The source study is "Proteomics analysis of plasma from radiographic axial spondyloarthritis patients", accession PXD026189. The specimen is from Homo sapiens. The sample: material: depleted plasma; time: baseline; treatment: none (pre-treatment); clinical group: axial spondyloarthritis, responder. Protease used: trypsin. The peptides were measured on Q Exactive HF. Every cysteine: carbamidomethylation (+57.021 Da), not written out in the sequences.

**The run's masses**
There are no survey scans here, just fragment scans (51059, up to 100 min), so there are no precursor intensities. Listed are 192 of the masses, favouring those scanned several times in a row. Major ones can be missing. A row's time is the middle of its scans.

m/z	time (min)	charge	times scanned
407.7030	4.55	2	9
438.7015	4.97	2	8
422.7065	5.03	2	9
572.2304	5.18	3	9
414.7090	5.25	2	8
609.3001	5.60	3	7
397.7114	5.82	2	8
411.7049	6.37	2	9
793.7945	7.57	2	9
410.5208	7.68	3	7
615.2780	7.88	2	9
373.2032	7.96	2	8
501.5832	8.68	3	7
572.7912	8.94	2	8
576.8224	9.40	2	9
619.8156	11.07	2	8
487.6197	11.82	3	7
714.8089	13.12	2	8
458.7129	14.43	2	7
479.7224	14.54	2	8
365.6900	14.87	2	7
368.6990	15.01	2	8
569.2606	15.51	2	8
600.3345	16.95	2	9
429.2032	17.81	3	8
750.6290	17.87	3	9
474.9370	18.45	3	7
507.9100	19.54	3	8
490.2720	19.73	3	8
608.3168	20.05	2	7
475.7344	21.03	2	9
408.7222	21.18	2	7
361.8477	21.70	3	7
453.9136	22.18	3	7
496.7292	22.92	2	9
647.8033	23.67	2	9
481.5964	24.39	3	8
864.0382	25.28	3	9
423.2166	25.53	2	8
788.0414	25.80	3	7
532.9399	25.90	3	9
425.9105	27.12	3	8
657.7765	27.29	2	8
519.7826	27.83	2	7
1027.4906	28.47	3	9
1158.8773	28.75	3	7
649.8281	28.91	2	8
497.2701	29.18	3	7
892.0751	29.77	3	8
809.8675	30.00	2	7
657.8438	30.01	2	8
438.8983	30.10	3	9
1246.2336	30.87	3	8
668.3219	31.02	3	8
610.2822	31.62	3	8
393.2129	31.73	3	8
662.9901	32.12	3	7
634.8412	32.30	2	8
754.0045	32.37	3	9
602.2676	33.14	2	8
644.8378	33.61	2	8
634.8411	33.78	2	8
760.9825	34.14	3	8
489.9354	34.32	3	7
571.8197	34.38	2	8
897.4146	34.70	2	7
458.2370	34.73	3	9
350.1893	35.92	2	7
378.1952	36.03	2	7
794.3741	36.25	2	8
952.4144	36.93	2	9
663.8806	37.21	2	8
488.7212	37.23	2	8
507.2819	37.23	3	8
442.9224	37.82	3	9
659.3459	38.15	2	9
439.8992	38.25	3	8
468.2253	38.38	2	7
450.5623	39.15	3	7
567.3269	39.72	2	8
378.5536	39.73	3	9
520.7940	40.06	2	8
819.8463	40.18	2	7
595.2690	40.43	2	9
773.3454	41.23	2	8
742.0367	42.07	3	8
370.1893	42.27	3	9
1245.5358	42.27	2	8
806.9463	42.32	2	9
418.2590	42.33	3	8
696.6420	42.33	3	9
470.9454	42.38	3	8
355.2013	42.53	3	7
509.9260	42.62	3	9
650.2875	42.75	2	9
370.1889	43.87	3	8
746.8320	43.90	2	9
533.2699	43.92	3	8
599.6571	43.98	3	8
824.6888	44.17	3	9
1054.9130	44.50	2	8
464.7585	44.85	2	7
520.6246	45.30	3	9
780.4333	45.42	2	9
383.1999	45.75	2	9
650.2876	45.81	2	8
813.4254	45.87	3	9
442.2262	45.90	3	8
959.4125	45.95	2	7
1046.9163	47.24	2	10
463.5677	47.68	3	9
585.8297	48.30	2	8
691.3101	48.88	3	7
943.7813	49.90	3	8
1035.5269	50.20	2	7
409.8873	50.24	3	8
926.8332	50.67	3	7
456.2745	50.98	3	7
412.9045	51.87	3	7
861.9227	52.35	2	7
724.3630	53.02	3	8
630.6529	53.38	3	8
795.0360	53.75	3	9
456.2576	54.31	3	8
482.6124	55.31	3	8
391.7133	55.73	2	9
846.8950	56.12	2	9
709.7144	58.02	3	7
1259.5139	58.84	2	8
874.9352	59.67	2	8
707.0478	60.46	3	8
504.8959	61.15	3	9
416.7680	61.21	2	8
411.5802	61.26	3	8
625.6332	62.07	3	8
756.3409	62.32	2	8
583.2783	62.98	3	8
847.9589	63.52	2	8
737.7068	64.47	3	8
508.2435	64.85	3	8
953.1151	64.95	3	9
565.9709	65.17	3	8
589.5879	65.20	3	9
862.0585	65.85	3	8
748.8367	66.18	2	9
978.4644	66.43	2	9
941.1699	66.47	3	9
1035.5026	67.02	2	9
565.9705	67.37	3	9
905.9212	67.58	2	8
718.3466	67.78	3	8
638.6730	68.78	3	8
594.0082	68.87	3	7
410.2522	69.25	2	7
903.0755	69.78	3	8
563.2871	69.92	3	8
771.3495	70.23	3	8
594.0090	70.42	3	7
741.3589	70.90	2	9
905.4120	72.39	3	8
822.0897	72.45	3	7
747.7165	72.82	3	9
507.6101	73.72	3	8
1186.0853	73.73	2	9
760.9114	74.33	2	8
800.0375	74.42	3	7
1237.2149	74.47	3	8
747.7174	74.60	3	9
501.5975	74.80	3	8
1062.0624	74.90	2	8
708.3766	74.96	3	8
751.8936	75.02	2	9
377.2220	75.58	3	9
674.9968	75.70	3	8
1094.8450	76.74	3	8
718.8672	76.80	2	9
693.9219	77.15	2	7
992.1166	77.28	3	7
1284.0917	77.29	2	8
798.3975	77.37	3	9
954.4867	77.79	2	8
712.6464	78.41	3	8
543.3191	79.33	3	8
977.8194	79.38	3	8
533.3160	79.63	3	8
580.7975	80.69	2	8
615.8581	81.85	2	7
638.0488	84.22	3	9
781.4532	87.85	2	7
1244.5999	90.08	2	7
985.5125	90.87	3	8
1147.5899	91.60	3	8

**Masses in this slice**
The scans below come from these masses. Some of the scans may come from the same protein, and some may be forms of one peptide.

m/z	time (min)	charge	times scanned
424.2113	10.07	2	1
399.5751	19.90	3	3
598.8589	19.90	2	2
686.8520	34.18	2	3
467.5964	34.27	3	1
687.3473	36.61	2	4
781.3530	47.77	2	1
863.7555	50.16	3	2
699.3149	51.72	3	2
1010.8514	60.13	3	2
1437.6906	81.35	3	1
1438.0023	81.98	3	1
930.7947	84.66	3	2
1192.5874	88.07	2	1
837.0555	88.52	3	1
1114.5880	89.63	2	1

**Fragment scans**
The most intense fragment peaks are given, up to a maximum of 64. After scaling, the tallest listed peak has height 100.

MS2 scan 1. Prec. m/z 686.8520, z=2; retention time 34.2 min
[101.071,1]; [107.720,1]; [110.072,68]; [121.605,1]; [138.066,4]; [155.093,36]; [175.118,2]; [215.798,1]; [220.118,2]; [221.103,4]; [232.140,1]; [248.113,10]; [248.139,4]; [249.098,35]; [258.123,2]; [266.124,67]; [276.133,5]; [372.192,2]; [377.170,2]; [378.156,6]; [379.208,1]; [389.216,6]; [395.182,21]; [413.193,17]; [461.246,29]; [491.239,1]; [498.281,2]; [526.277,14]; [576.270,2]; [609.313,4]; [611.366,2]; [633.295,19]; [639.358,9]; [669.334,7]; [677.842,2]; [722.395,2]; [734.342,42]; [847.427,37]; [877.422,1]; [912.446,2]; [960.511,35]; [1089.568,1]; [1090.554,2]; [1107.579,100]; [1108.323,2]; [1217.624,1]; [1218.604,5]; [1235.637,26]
Peak identities: 175.118: y1, 232.140: y2, 461.246: y4, 576.270: y5, 633.295: y6, 734.342: y7, 847.427: y8, 960.511: y9, 1107.579: y10, 1235.637: y11, 266.124: b2, 413.193: b3, 526.277: b4, 639.358: b5, 1089.568: y10-H2O, 1090.554: y10-NH3, 1217.624: y11-H2O, 1218.604: y11-NH3, 609.313: y11-H2O++, 248.113: b2-H2O, 249.098: b2-NH3, 395.182: b3-H2O, 722.395: b6-H2O, 498.281: a4, 611.366: a5, 677.842: parent-H2O++, 248.139: int(QF-CO), 276.133: int(QF), 389.216: int(QFL), 101.071: Imm-Q, 110.072: Imm-H
Shortlist:
1. HQFLLTGDTQGR [0.99]
Source protein: Alpha-1B-glycoprotein (A1BG, P04217)

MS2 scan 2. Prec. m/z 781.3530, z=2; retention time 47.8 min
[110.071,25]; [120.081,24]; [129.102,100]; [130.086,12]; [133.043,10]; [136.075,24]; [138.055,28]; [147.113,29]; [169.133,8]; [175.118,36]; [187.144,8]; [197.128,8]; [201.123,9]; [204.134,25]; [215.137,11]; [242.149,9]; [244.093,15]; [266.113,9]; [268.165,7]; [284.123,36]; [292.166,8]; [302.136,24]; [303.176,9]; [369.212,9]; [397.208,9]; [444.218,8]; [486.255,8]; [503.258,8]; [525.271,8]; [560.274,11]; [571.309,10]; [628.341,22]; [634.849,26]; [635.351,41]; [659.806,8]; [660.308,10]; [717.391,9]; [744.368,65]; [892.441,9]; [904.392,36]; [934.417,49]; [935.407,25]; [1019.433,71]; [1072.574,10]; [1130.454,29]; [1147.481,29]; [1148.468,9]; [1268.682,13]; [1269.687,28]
Peak identities: 147.113: y1, 204.134: y2, 503.258: y4, 560.274: y5, 744.368: y7, 904.392: y8, 1019.433: y9, 1147.481: y10, 302.136: b3, 129.102: y1-H2O, 130.086: y1-NH3, 1130.454: y10-NH3, 284.123: b3-H2O, 397.208: b4-H2O, 525.271: b5-H2O, 133.043: Imm-C(cam)
Shortlist:
1. EATLQDCPSGPW[Oxidation]GK [0.65]
2. EATLQDCPSGP[Oxidation]WGK [0.05]
The site of the modification is ambiguous.
Source protein: CD5 antigen-like (CD5L, O43866), if the peptide is right

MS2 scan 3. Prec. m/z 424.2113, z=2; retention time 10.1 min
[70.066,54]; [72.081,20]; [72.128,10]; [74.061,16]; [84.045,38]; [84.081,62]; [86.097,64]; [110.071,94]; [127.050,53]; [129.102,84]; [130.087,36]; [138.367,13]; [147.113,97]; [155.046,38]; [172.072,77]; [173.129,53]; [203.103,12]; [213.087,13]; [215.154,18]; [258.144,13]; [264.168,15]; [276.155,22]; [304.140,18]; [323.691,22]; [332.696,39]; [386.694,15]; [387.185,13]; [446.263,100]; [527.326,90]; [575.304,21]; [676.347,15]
Peak identities: 147.113: y1, 276.155: y2, 446.263: y4, 575.304: y5, 676.347: y6, 172.072: b2, 129.102: y1-H2O, 130.087: y1-NH3, 258.144: y2-H2O, 386.694: y7-H2O++, 387.185: y7-NH3++, 155.046: b2-NH3, 74.061: Imm-T, 84.045: Imm-E-H2O, 84.081: Imm-K-NH3, 86.097: Imm-L/I
Shortlist:
1. GNTEGLQ[Deamidated]K [0.99]
Source protein: Apolipoprotein A-IV (APOA4, P06727)

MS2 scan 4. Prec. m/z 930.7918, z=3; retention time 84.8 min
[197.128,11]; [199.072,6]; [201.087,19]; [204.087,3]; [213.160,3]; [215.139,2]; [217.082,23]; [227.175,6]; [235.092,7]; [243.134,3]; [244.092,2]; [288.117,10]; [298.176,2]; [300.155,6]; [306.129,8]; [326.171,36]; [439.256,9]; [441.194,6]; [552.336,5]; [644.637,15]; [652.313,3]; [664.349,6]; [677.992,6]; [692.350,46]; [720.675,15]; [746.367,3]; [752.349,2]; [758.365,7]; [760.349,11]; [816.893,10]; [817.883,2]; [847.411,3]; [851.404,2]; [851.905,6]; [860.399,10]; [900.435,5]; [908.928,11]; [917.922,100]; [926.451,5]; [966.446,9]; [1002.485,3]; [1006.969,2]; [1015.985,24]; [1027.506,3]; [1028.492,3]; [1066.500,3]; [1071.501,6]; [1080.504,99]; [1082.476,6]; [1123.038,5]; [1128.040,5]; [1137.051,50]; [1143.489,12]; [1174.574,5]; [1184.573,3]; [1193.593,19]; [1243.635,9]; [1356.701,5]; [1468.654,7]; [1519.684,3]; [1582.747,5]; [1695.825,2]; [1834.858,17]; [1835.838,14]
Peak identities: 235.092: y2, 306.129: y3, 692.350: b5, 926.451: b7, 1027.506: b8, 1174.574: b9, 652.313: b10++, 1519.684: b12, 760.349: b12++, 816.893: b13++, 860.399: b14++, 917.922: b15++, 966.446: b16++, 1015.985: b17++, 1080.504: b18++, 1137.051: b19++, 1193.593: b20++, 217.082: y2-H2O, 288.117: y3-H2O, 851.404: b14-H2O++, 851.905: b14-NH3++, 1006.969: b17-H2O++, 1071.501: b18-H2O++, 1128.040: b19-H2O++, 1184.573: b20-H2O++, 197.128: int(VP), 201.087: int(AE), 213.160: int(LV), 215.139: int(EL-CO), 227.175: int(LL), 243.134: int(EL), 300.155: int(VAE), 326.171: int(PVE), 439.256: int(PVEL), 441.194: int(DPVE), 552.336: int(PVELL)
Shortlist:
1. YRSWVPHTFESELSDPVELLVAES [0.99]
Source protein: Alpha-1B-glycoprotein (A1BG, P04217)

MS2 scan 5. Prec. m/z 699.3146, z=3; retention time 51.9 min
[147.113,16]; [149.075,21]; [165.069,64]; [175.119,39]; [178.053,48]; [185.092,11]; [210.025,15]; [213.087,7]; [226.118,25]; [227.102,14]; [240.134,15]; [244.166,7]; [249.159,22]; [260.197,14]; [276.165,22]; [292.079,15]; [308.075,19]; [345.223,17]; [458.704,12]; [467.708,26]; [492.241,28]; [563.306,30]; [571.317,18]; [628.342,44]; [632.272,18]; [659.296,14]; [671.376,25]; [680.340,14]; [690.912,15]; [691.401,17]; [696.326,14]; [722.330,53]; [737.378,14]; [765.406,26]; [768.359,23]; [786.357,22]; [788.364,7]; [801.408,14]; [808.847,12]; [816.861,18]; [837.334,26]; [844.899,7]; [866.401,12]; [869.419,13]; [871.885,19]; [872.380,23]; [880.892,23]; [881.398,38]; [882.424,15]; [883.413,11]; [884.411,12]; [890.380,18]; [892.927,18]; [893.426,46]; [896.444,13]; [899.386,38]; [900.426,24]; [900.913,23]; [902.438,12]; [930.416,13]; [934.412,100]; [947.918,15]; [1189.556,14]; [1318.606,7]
Peak identities: no ion series assigned
Shortlist: no confident match

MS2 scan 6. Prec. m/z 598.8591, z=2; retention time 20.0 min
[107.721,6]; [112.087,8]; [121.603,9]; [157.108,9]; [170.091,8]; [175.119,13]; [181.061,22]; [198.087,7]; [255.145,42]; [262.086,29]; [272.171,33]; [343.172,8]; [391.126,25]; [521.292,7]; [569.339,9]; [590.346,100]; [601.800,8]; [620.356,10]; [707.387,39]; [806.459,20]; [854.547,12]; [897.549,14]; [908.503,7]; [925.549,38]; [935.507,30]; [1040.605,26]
Peak identities: 175.119: y1, 272.171: y2, 854.547: y7, 1040.605: y9, 343.172: b3, 925.549: b8, 157.108: y1-H2O, 255.145: y2-NH3, 897.549: a8, 590.346: parent-NH3++, 112.087: Imm-R-NH3
Shortlist:
1. RGEKELLVPR [0.90]
Source protein: Alpha-1B-glycoprotein (A1BG, P04217)

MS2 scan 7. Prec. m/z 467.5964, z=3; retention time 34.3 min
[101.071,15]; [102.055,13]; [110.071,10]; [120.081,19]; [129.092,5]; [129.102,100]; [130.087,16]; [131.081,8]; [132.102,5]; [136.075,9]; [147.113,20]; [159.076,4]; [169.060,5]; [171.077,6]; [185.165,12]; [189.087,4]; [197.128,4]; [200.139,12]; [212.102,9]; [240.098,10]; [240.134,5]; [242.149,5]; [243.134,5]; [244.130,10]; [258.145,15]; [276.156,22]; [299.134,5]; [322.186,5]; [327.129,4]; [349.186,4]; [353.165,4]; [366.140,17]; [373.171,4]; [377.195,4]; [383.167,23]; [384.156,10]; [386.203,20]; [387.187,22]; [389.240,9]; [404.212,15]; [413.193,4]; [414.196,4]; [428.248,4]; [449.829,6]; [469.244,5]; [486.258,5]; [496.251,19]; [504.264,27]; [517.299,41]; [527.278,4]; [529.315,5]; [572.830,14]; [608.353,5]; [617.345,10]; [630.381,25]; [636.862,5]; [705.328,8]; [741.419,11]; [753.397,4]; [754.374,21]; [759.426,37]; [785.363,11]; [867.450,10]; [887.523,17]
Peak identities: 147.113: y1, 276.156: y2, 404.212: y3, 517.299: y4, 630.381: y5, 759.426: y6, 887.523: y7, 529.315: y9++, 572.830: y10++, 608.353: y11++, 636.862: y12++, 386.203: b8++, 129.102: y1-H2O, 130.087: y1-NH3, 258.145: y2-H2O, 387.187: y3-NH3, 741.419: y6-H2O, 169.060: b2-NH3, 240.098: b3-NH3, 327.129: b4-NH3, 383.167: b5-H2O, 384.156: b5-NH3, 496.251: b6-H2O, 753.397: b8-H2O, 754.374: b8-NH3, 377.195: b8-H2O++, 867.450: b9-NH3, 101.071: a1, 131.081: int(AS-CO), 159.076: int(AS), 242.149: int(IQ), 243.134: int(EI), 428.248: int(GIKE), 102.055: Imm-E
Shortlist:
1. QGASGIKEIIQEK [0.99]
Source protein: Vitamin K-dependent protein S (PROS1, P07225)

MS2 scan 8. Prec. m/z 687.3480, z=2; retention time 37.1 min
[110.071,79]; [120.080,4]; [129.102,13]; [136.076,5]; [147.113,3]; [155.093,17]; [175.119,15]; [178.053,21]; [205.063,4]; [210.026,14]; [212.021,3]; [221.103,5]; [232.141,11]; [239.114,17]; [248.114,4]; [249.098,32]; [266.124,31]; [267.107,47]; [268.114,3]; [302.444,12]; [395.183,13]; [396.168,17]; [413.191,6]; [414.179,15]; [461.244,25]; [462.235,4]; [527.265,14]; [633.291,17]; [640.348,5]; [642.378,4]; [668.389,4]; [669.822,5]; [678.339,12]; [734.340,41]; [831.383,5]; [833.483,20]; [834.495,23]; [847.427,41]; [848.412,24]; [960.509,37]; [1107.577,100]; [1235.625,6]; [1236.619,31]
Compared with scan 1, the neutral mass is about 0.99 Da heavier. Shared peaks include scan 1's y1, y2, y4, y6, y7, y8, y9 and y10. Moved by the same mass: scan 1's b3 to 414.179, b4 to 527.265, b5 to 640.348, y11 to 1236.619.
Peak identities: 175.119: y1, 232.141: y2, 461.244: y4, 633.291: y6, 734.340: y7, 847.427: y8, 960.509: y9, 1107.577: y10, 1236.619: y11, 267.107: b2, 414.179: b3, 527.265: b4, 640.348: b5, 249.098: b2-H2O, 396.168: b3-H2O, 239.114: a2, 678.339: parent-H2O++, 110.071: Imm-H, 120.080: Imm-F
Shortlist:
1. HQ[Deamidated]FLLTGDTQGR [0.90]
2. HQFLLTGDTQGR picked at isotope +1 [0.05]
Either deamidation, or the instrument picked a heavier isotope.
Source protein: Alpha-1B-glycoprotein (A1BG, P04217)

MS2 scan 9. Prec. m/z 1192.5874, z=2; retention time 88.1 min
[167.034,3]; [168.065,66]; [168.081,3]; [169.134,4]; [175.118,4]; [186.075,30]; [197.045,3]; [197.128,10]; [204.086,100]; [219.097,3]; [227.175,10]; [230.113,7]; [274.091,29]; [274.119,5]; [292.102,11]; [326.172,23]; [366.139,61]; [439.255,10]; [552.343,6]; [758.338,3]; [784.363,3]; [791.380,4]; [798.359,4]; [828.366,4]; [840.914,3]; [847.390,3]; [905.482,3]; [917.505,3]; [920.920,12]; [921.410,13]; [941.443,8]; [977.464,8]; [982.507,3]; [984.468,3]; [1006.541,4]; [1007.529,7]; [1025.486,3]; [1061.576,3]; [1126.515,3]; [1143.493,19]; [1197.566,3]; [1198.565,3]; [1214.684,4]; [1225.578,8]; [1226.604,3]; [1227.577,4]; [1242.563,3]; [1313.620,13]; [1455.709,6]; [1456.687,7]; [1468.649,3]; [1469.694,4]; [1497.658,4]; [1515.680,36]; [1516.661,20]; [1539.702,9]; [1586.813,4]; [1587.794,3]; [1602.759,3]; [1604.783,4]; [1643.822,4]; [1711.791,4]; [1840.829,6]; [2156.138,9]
Peak identities: 219.097: y2, 274.119: b2, 984.468: b8, 1313.620: b11, 1515.680: b13, 758.338: b13++, 1711.791: b15, 1840.829: b16, 920.920: b16++, 977.464: b17++, 1497.658: b13-H2O, 847.390: b15-H2O++
Shortlist:
1. SWVPHTFESELSDPVELLVAE [0.85]
Source protein: Alpha-1B-glycoprotein (A1BG, P04217)

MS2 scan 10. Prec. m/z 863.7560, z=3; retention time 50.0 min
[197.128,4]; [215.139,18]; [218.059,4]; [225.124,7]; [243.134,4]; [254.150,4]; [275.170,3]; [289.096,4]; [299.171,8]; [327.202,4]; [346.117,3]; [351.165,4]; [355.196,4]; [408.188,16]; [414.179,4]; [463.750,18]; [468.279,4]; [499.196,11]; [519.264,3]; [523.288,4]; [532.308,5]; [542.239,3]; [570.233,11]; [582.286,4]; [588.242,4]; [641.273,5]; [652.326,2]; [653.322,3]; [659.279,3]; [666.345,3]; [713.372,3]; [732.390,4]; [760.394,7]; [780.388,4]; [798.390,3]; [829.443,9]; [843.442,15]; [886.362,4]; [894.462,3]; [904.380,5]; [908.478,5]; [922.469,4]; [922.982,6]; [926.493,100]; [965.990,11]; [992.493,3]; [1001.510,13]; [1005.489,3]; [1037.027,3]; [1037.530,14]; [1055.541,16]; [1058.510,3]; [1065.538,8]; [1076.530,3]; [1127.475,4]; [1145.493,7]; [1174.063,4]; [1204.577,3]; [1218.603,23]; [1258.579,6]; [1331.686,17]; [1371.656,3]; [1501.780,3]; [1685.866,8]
Peak identities: 275.170: y2, 532.308: y4, 732.390: y6, 829.443: y7, 926.493: y8, 463.750: y8++, 1055.541: y9, 1218.603: y10, 1331.686: y11, 666.345: y11++, 1501.780: y13, 1685.866: y15, 843.442: y15++, 922.469: y17++, 965.990: y18++, 1001.510: y19++, 1037.027: y20++, 1065.538: y21++, 1174.063: y23++, 243.134: b2, 588.242: b6, 659.279: b7, 904.380: b10, 1145.493: b13, 1258.579: b14, 1371.656: b15, 908.478: y8-H2O, 1037.530: y9-H2O, 519.264: y9-H2O++, 992.493: y19-H2O++, 225.124: b2-H2O, 499.196: b5-H2O, 570.233: b6-H2O, 641.273: b7-H2O, 886.362: b10-H2O, 1127.475: b13-H2O, 215.139: a2, 218.059: int(GC), 289.096: int(CGA), 346.117: int(GCGA), 355.196: int(PSGI), 468.279: int(PSGIL), 523.288: int(PPAEK), 652.326: int(PPAEKE)
Shortlist:
1. ELGCGAASGTPSGILYEPPAEKEQK [0.99]
Source protein: CD5 antigen-like (CD5L, O43866)

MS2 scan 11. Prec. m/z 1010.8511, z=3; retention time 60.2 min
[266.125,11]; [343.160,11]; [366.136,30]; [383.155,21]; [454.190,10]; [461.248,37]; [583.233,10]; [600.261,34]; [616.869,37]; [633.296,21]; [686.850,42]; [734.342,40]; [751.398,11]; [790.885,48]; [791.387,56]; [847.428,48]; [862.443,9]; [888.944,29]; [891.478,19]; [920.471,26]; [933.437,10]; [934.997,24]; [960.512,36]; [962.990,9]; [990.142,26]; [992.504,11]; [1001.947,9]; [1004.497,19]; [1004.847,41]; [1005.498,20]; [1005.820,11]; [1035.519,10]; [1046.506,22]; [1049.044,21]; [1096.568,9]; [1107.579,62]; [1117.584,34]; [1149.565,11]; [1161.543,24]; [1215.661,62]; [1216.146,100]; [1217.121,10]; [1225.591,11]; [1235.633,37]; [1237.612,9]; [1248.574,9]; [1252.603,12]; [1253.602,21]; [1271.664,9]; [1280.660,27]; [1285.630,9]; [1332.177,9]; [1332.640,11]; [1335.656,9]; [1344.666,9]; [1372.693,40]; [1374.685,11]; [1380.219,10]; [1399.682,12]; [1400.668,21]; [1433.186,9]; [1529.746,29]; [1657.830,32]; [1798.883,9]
Peak identities: 461.248: y4, 633.296: y6, 734.342: y7, 847.428: y8, 960.512: y9, 1107.579: y10, 1235.633: y11, 1372.693: y12, 686.850: y12++, 891.478: y16++, 934.997: y17++, 992.504: y18++, 1049.044: y19++, 1117.584: y20++, 1215.661: y22++, 343.160: b4, 600.261: b6, 933.437: b9, 1046.506: b10, 1161.543: b11, 1248.574: b12, 1529.746: b15, 1657.830: b16, 1035.519: b19++, 1335.656: b25++, 1399.682: b26++, 1271.664: y23-NH3++, 454.190: b5-NH3, 583.233: b6-NH3, 888.944: b17-H2O++, 1004.497: parent-H2O+++, 1004.847: parent-NH3+++, 266.125: int(HQ)
Shortlist:
1. N[Deamidated]GVAQEPVHLDSPAIKHQFLLTGDTQGR picked at isotope +1 [0.90]
Source protein: Alpha-1B-glycoprotein (A1BG, P04217)

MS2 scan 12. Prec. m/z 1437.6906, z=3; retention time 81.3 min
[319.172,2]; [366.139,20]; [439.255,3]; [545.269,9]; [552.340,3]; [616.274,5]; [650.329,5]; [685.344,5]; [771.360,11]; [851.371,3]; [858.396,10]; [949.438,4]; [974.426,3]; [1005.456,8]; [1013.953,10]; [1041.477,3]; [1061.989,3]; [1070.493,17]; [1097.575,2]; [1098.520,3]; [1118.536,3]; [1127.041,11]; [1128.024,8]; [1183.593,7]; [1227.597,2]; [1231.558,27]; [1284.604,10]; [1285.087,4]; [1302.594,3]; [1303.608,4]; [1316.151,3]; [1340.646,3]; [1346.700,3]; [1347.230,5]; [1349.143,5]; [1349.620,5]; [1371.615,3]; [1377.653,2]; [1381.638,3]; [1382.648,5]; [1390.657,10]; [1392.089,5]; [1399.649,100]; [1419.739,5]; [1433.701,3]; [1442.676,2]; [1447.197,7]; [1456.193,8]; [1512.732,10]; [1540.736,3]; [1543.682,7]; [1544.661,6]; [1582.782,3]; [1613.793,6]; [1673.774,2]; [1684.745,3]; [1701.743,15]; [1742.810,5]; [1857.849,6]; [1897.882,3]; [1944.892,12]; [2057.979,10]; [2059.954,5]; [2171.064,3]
Peak identities: 319.172: y3, 545.269: y5, 771.360: y7, 858.396: y8, 1005.456: y9, 1231.558: y11, 616.274: y11++, 1302.594: y12, 1399.649: y13, 1512.732: y14, 1613.793: y15, 1742.810: y16, 1857.849: y17, 1944.892: y18, 2057.979: y19, 2171.064: y20, 1340.646: y25++, 685.344: b5, 1041.477: b8, 1098.520: b9, 1284.604: b10, 1371.615: b11, 1543.682: b13, 1701.743: b15, 851.371: b15++, 1897.882: b17, 949.438: b17++, 1013.953: b18++, 1070.493: b19++, 1127.041: b20++, 1183.593: b21++, 1349.143: b24++, 1456.193: b26++, 1381.638: y13-H2O, 1382.648: y13-NH3, 1061.989: b19-NH3++, 1118.536: b20-NH3++, 1390.657: b25-H2O++, 1447.197: b26-H2O++, 2059.954: b38-NH3++, 439.255: int(PVEL), 552.340: int(PVELI), 1303.608: y12 iso1
Shortlist:
1. YRLHDNQNGWSGDSAPVELILSDETLPAPEFSPEPESGR picked at isotope +1 [0.99]
Source protein: Alpha-1B-glycoprotein (A1BG, P04217)

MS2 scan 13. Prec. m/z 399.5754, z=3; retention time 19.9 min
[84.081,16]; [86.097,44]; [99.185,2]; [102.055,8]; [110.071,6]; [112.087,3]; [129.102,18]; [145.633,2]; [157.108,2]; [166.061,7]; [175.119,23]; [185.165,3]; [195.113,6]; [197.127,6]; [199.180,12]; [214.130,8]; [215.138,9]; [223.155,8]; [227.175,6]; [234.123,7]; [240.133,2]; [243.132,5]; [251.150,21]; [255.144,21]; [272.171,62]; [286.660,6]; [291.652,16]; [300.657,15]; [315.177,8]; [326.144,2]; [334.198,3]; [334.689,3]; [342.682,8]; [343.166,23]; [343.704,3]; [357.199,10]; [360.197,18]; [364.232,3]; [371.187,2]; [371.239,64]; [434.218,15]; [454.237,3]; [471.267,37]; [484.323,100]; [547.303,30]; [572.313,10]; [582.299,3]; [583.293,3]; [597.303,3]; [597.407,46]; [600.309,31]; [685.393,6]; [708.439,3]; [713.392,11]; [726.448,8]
Peak identities: 175.119: y1, 272.171: y2, 371.239: y3, 484.323: y4, 597.407: y5, 726.448: y6, 214.130: b2, 471.267: b4, 600.309: b5, 300.657: b5++, 713.392: b6, 357.199: b6++, 157.108: y1-H2O, 255.144: y2-NH3, 708.439: y6-H2O, 326.144: b3-NH3, 454.237: b4-NH3, 582.299: b5-H2O, 291.652: b5-H2O++, 315.177: a3, 572.313: a5, 685.393: a6, 197.127: int(VP), 199.180: int(LL-CO), 215.138: int(EL-CO), 227.175: int(LL), 243.132: int(EL), 84.081: Imm-K-NH3, 86.097: Imm-L/I, 102.055: Imm-E, 112.087: Imm-R-NH3
Shortlist:
1. RGEKELLVPR [0.99]
Source protein: Alpha-1B-glycoprotein (A1BG, P04217)

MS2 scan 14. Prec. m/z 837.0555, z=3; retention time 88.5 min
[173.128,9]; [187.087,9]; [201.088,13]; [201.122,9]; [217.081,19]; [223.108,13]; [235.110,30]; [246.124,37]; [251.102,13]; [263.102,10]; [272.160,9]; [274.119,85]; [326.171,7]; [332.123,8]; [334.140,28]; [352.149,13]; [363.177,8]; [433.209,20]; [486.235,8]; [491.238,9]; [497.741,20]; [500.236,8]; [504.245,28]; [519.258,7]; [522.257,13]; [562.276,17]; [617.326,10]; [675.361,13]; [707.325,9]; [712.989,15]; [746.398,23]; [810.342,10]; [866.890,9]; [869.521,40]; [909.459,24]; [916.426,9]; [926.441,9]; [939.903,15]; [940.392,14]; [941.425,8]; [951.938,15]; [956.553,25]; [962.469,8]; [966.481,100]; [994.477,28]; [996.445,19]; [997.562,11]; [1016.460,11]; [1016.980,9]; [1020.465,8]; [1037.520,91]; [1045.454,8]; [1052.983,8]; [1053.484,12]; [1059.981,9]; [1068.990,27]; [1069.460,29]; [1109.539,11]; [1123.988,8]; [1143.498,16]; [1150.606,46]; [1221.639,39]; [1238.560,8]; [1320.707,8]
Peak identities: 994.477: y9, 1020.465: y18++, 1068.990: y19++, 274.119: b2, 939.903: b16++, 996.445: b17++, 1052.983: b18++, 217.081: y2-H2O, 1059.981: y19-H2O++, 1053.484: b9-H2O, 246.124: a2
Shortlist:
1. SWVPHTFESELSDPVELLVAES + a potassium ion in place of a proton (+37.956 Da) (site open) [0.40]
Source protein: Alpha-1B-glycoprotein (A1BG, P04217), if the peptide is right

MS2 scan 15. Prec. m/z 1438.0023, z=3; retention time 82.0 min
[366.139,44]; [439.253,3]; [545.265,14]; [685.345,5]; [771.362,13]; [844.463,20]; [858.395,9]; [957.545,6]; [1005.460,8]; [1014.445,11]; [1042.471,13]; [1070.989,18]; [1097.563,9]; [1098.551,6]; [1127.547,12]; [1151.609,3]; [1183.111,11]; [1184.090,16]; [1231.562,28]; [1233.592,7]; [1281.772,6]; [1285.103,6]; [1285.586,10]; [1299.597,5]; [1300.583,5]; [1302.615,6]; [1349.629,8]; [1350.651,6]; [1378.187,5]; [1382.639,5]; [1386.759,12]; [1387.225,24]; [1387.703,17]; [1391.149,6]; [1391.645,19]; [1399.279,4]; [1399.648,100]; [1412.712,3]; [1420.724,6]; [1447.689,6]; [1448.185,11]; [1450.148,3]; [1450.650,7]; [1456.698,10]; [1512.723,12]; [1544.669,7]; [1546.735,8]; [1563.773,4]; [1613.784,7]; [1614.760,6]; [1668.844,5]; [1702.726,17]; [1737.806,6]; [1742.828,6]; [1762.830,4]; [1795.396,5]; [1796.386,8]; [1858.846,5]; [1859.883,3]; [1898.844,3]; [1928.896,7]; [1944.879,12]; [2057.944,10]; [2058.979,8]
Peak identities: 545.265: y5, 771.362: y7, 858.395: y8, 1005.460: y9, 1231.562: y11, 1302.615: y12, 1399.648: y13, 1512.723: y14, 1613.784: y15, 1742.828: y16, 1944.879: y18, 2057.944: y19, 685.345: b5, 1042.471: b8, 1285.586: b10, 1544.669: b13, 1702.726: b15, 1898.844: b17, 1014.445: b18++, 1070.989: b19++, 1127.547: b20++, 1184.090: b21++, 1285.103: b23++, 1349.629: b24++, 1456.698: b26++, 1382.639: y13-NH3, 1391.149: b25-H2O++, 1391.645: b25-NH3++, 1447.689: b26-H2O++, 1448.185: b26-NH3++, 439.253: int(PVEL)
Shortlist:
1. YRLHDN[Deamidated]QNGWSGDSAPVELILSDETLPAPEFSPEPESGR picked at isotope +1 [0.70]
2. YRLHDNQ[Deamidated]NGWSGDSAPVELILSDETLPAPEFSPEPESGR picked at isotope +1 [0.20]
Source protein: Alpha-1B-glycoprotein (A1BG, P04217)

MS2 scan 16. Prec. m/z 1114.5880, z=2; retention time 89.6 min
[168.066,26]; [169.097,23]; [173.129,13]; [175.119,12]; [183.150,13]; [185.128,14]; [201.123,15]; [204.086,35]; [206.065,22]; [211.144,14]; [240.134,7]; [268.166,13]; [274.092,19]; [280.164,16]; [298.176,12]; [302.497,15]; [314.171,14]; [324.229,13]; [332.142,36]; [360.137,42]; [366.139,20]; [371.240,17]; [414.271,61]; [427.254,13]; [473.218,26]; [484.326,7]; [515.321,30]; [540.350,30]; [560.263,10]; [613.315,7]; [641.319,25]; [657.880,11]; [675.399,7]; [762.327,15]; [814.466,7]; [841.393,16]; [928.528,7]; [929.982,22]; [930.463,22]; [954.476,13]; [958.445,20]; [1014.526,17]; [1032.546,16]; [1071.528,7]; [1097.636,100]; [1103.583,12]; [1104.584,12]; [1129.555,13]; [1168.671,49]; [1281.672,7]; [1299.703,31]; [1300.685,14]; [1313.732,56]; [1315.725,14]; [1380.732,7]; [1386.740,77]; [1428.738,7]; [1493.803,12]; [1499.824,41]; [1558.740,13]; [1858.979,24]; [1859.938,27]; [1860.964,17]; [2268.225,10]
Peak identities: 175.119: y1, 1428.738: b11, 1104.584: parent-H2O++
Shortlist:
1. WFRQALQGRERPSGGPEVR picked at isotope +2 [0.30]
2. IAELLGM[Oxidation]DLATLEITAHNER picked at isotope +2 [0.10]
Another sequence also explains some of the peaks.

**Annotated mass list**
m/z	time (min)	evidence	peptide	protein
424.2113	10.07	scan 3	GNTEGLQ[Deamidated]K	APOA4
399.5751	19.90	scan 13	RGEKELLVPR	A1BG
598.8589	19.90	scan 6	RGEKELLVPR	A1BG
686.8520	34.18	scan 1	HQFLLTGDTQGR	A1BG
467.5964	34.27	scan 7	QGASGIKEIIQEK	PROS1
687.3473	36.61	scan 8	HQ[Deamidated]FLLTGDTQGR	A1BG
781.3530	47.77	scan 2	EATLQDCPSGPW[Oxidation]GK (uncertain)	CD5L, if the peptide is right
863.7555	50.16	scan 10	ELGCGAASGTPSGILYEPPAEKEQK	CD5L
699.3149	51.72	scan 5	unassigned	-
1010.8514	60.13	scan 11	N[Deamidated]GVAQEPVHLDSPAIKHQFLLTGDTQGR picked at isotope +1	A1BG
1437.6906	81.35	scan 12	YRLHDNQNGWSGDSAPVELILSDETLPAPEFSPEPESGR picked at isotope +1	A1BG
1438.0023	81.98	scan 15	YRLHDN[Deamidated]QNGWSGDSAPVELILSDETLPAPEFSPEPESGR picked at isotope +1 (uncertain)	A1BG
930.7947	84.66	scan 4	YRSWVPHTFESELSDPVELLVAES	A1BG
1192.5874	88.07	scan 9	SWVPHTFESELSDPVELLVAE	A1BG
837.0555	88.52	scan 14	SWVPHTFESELSDPVELLVAES with a potassium ion in place of a proton (+37.956 Da) (unlocalised) (only a guess)	A1BG, if the peptide is right
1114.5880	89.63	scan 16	WFRQALQGRERPSGGPEVR picked at isotope +2 (only a guess)	-

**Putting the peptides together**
- Scans 1, 4, 6, 8, 9, 11, 12, 13 and 15: 6 peptides of Alpha-1B-glycoprotein (A1BG, P04217). These scans cover residues 63-90, 245-254, 281-319 and 472-495 of its 495 residues. Scan 14 may belong here too.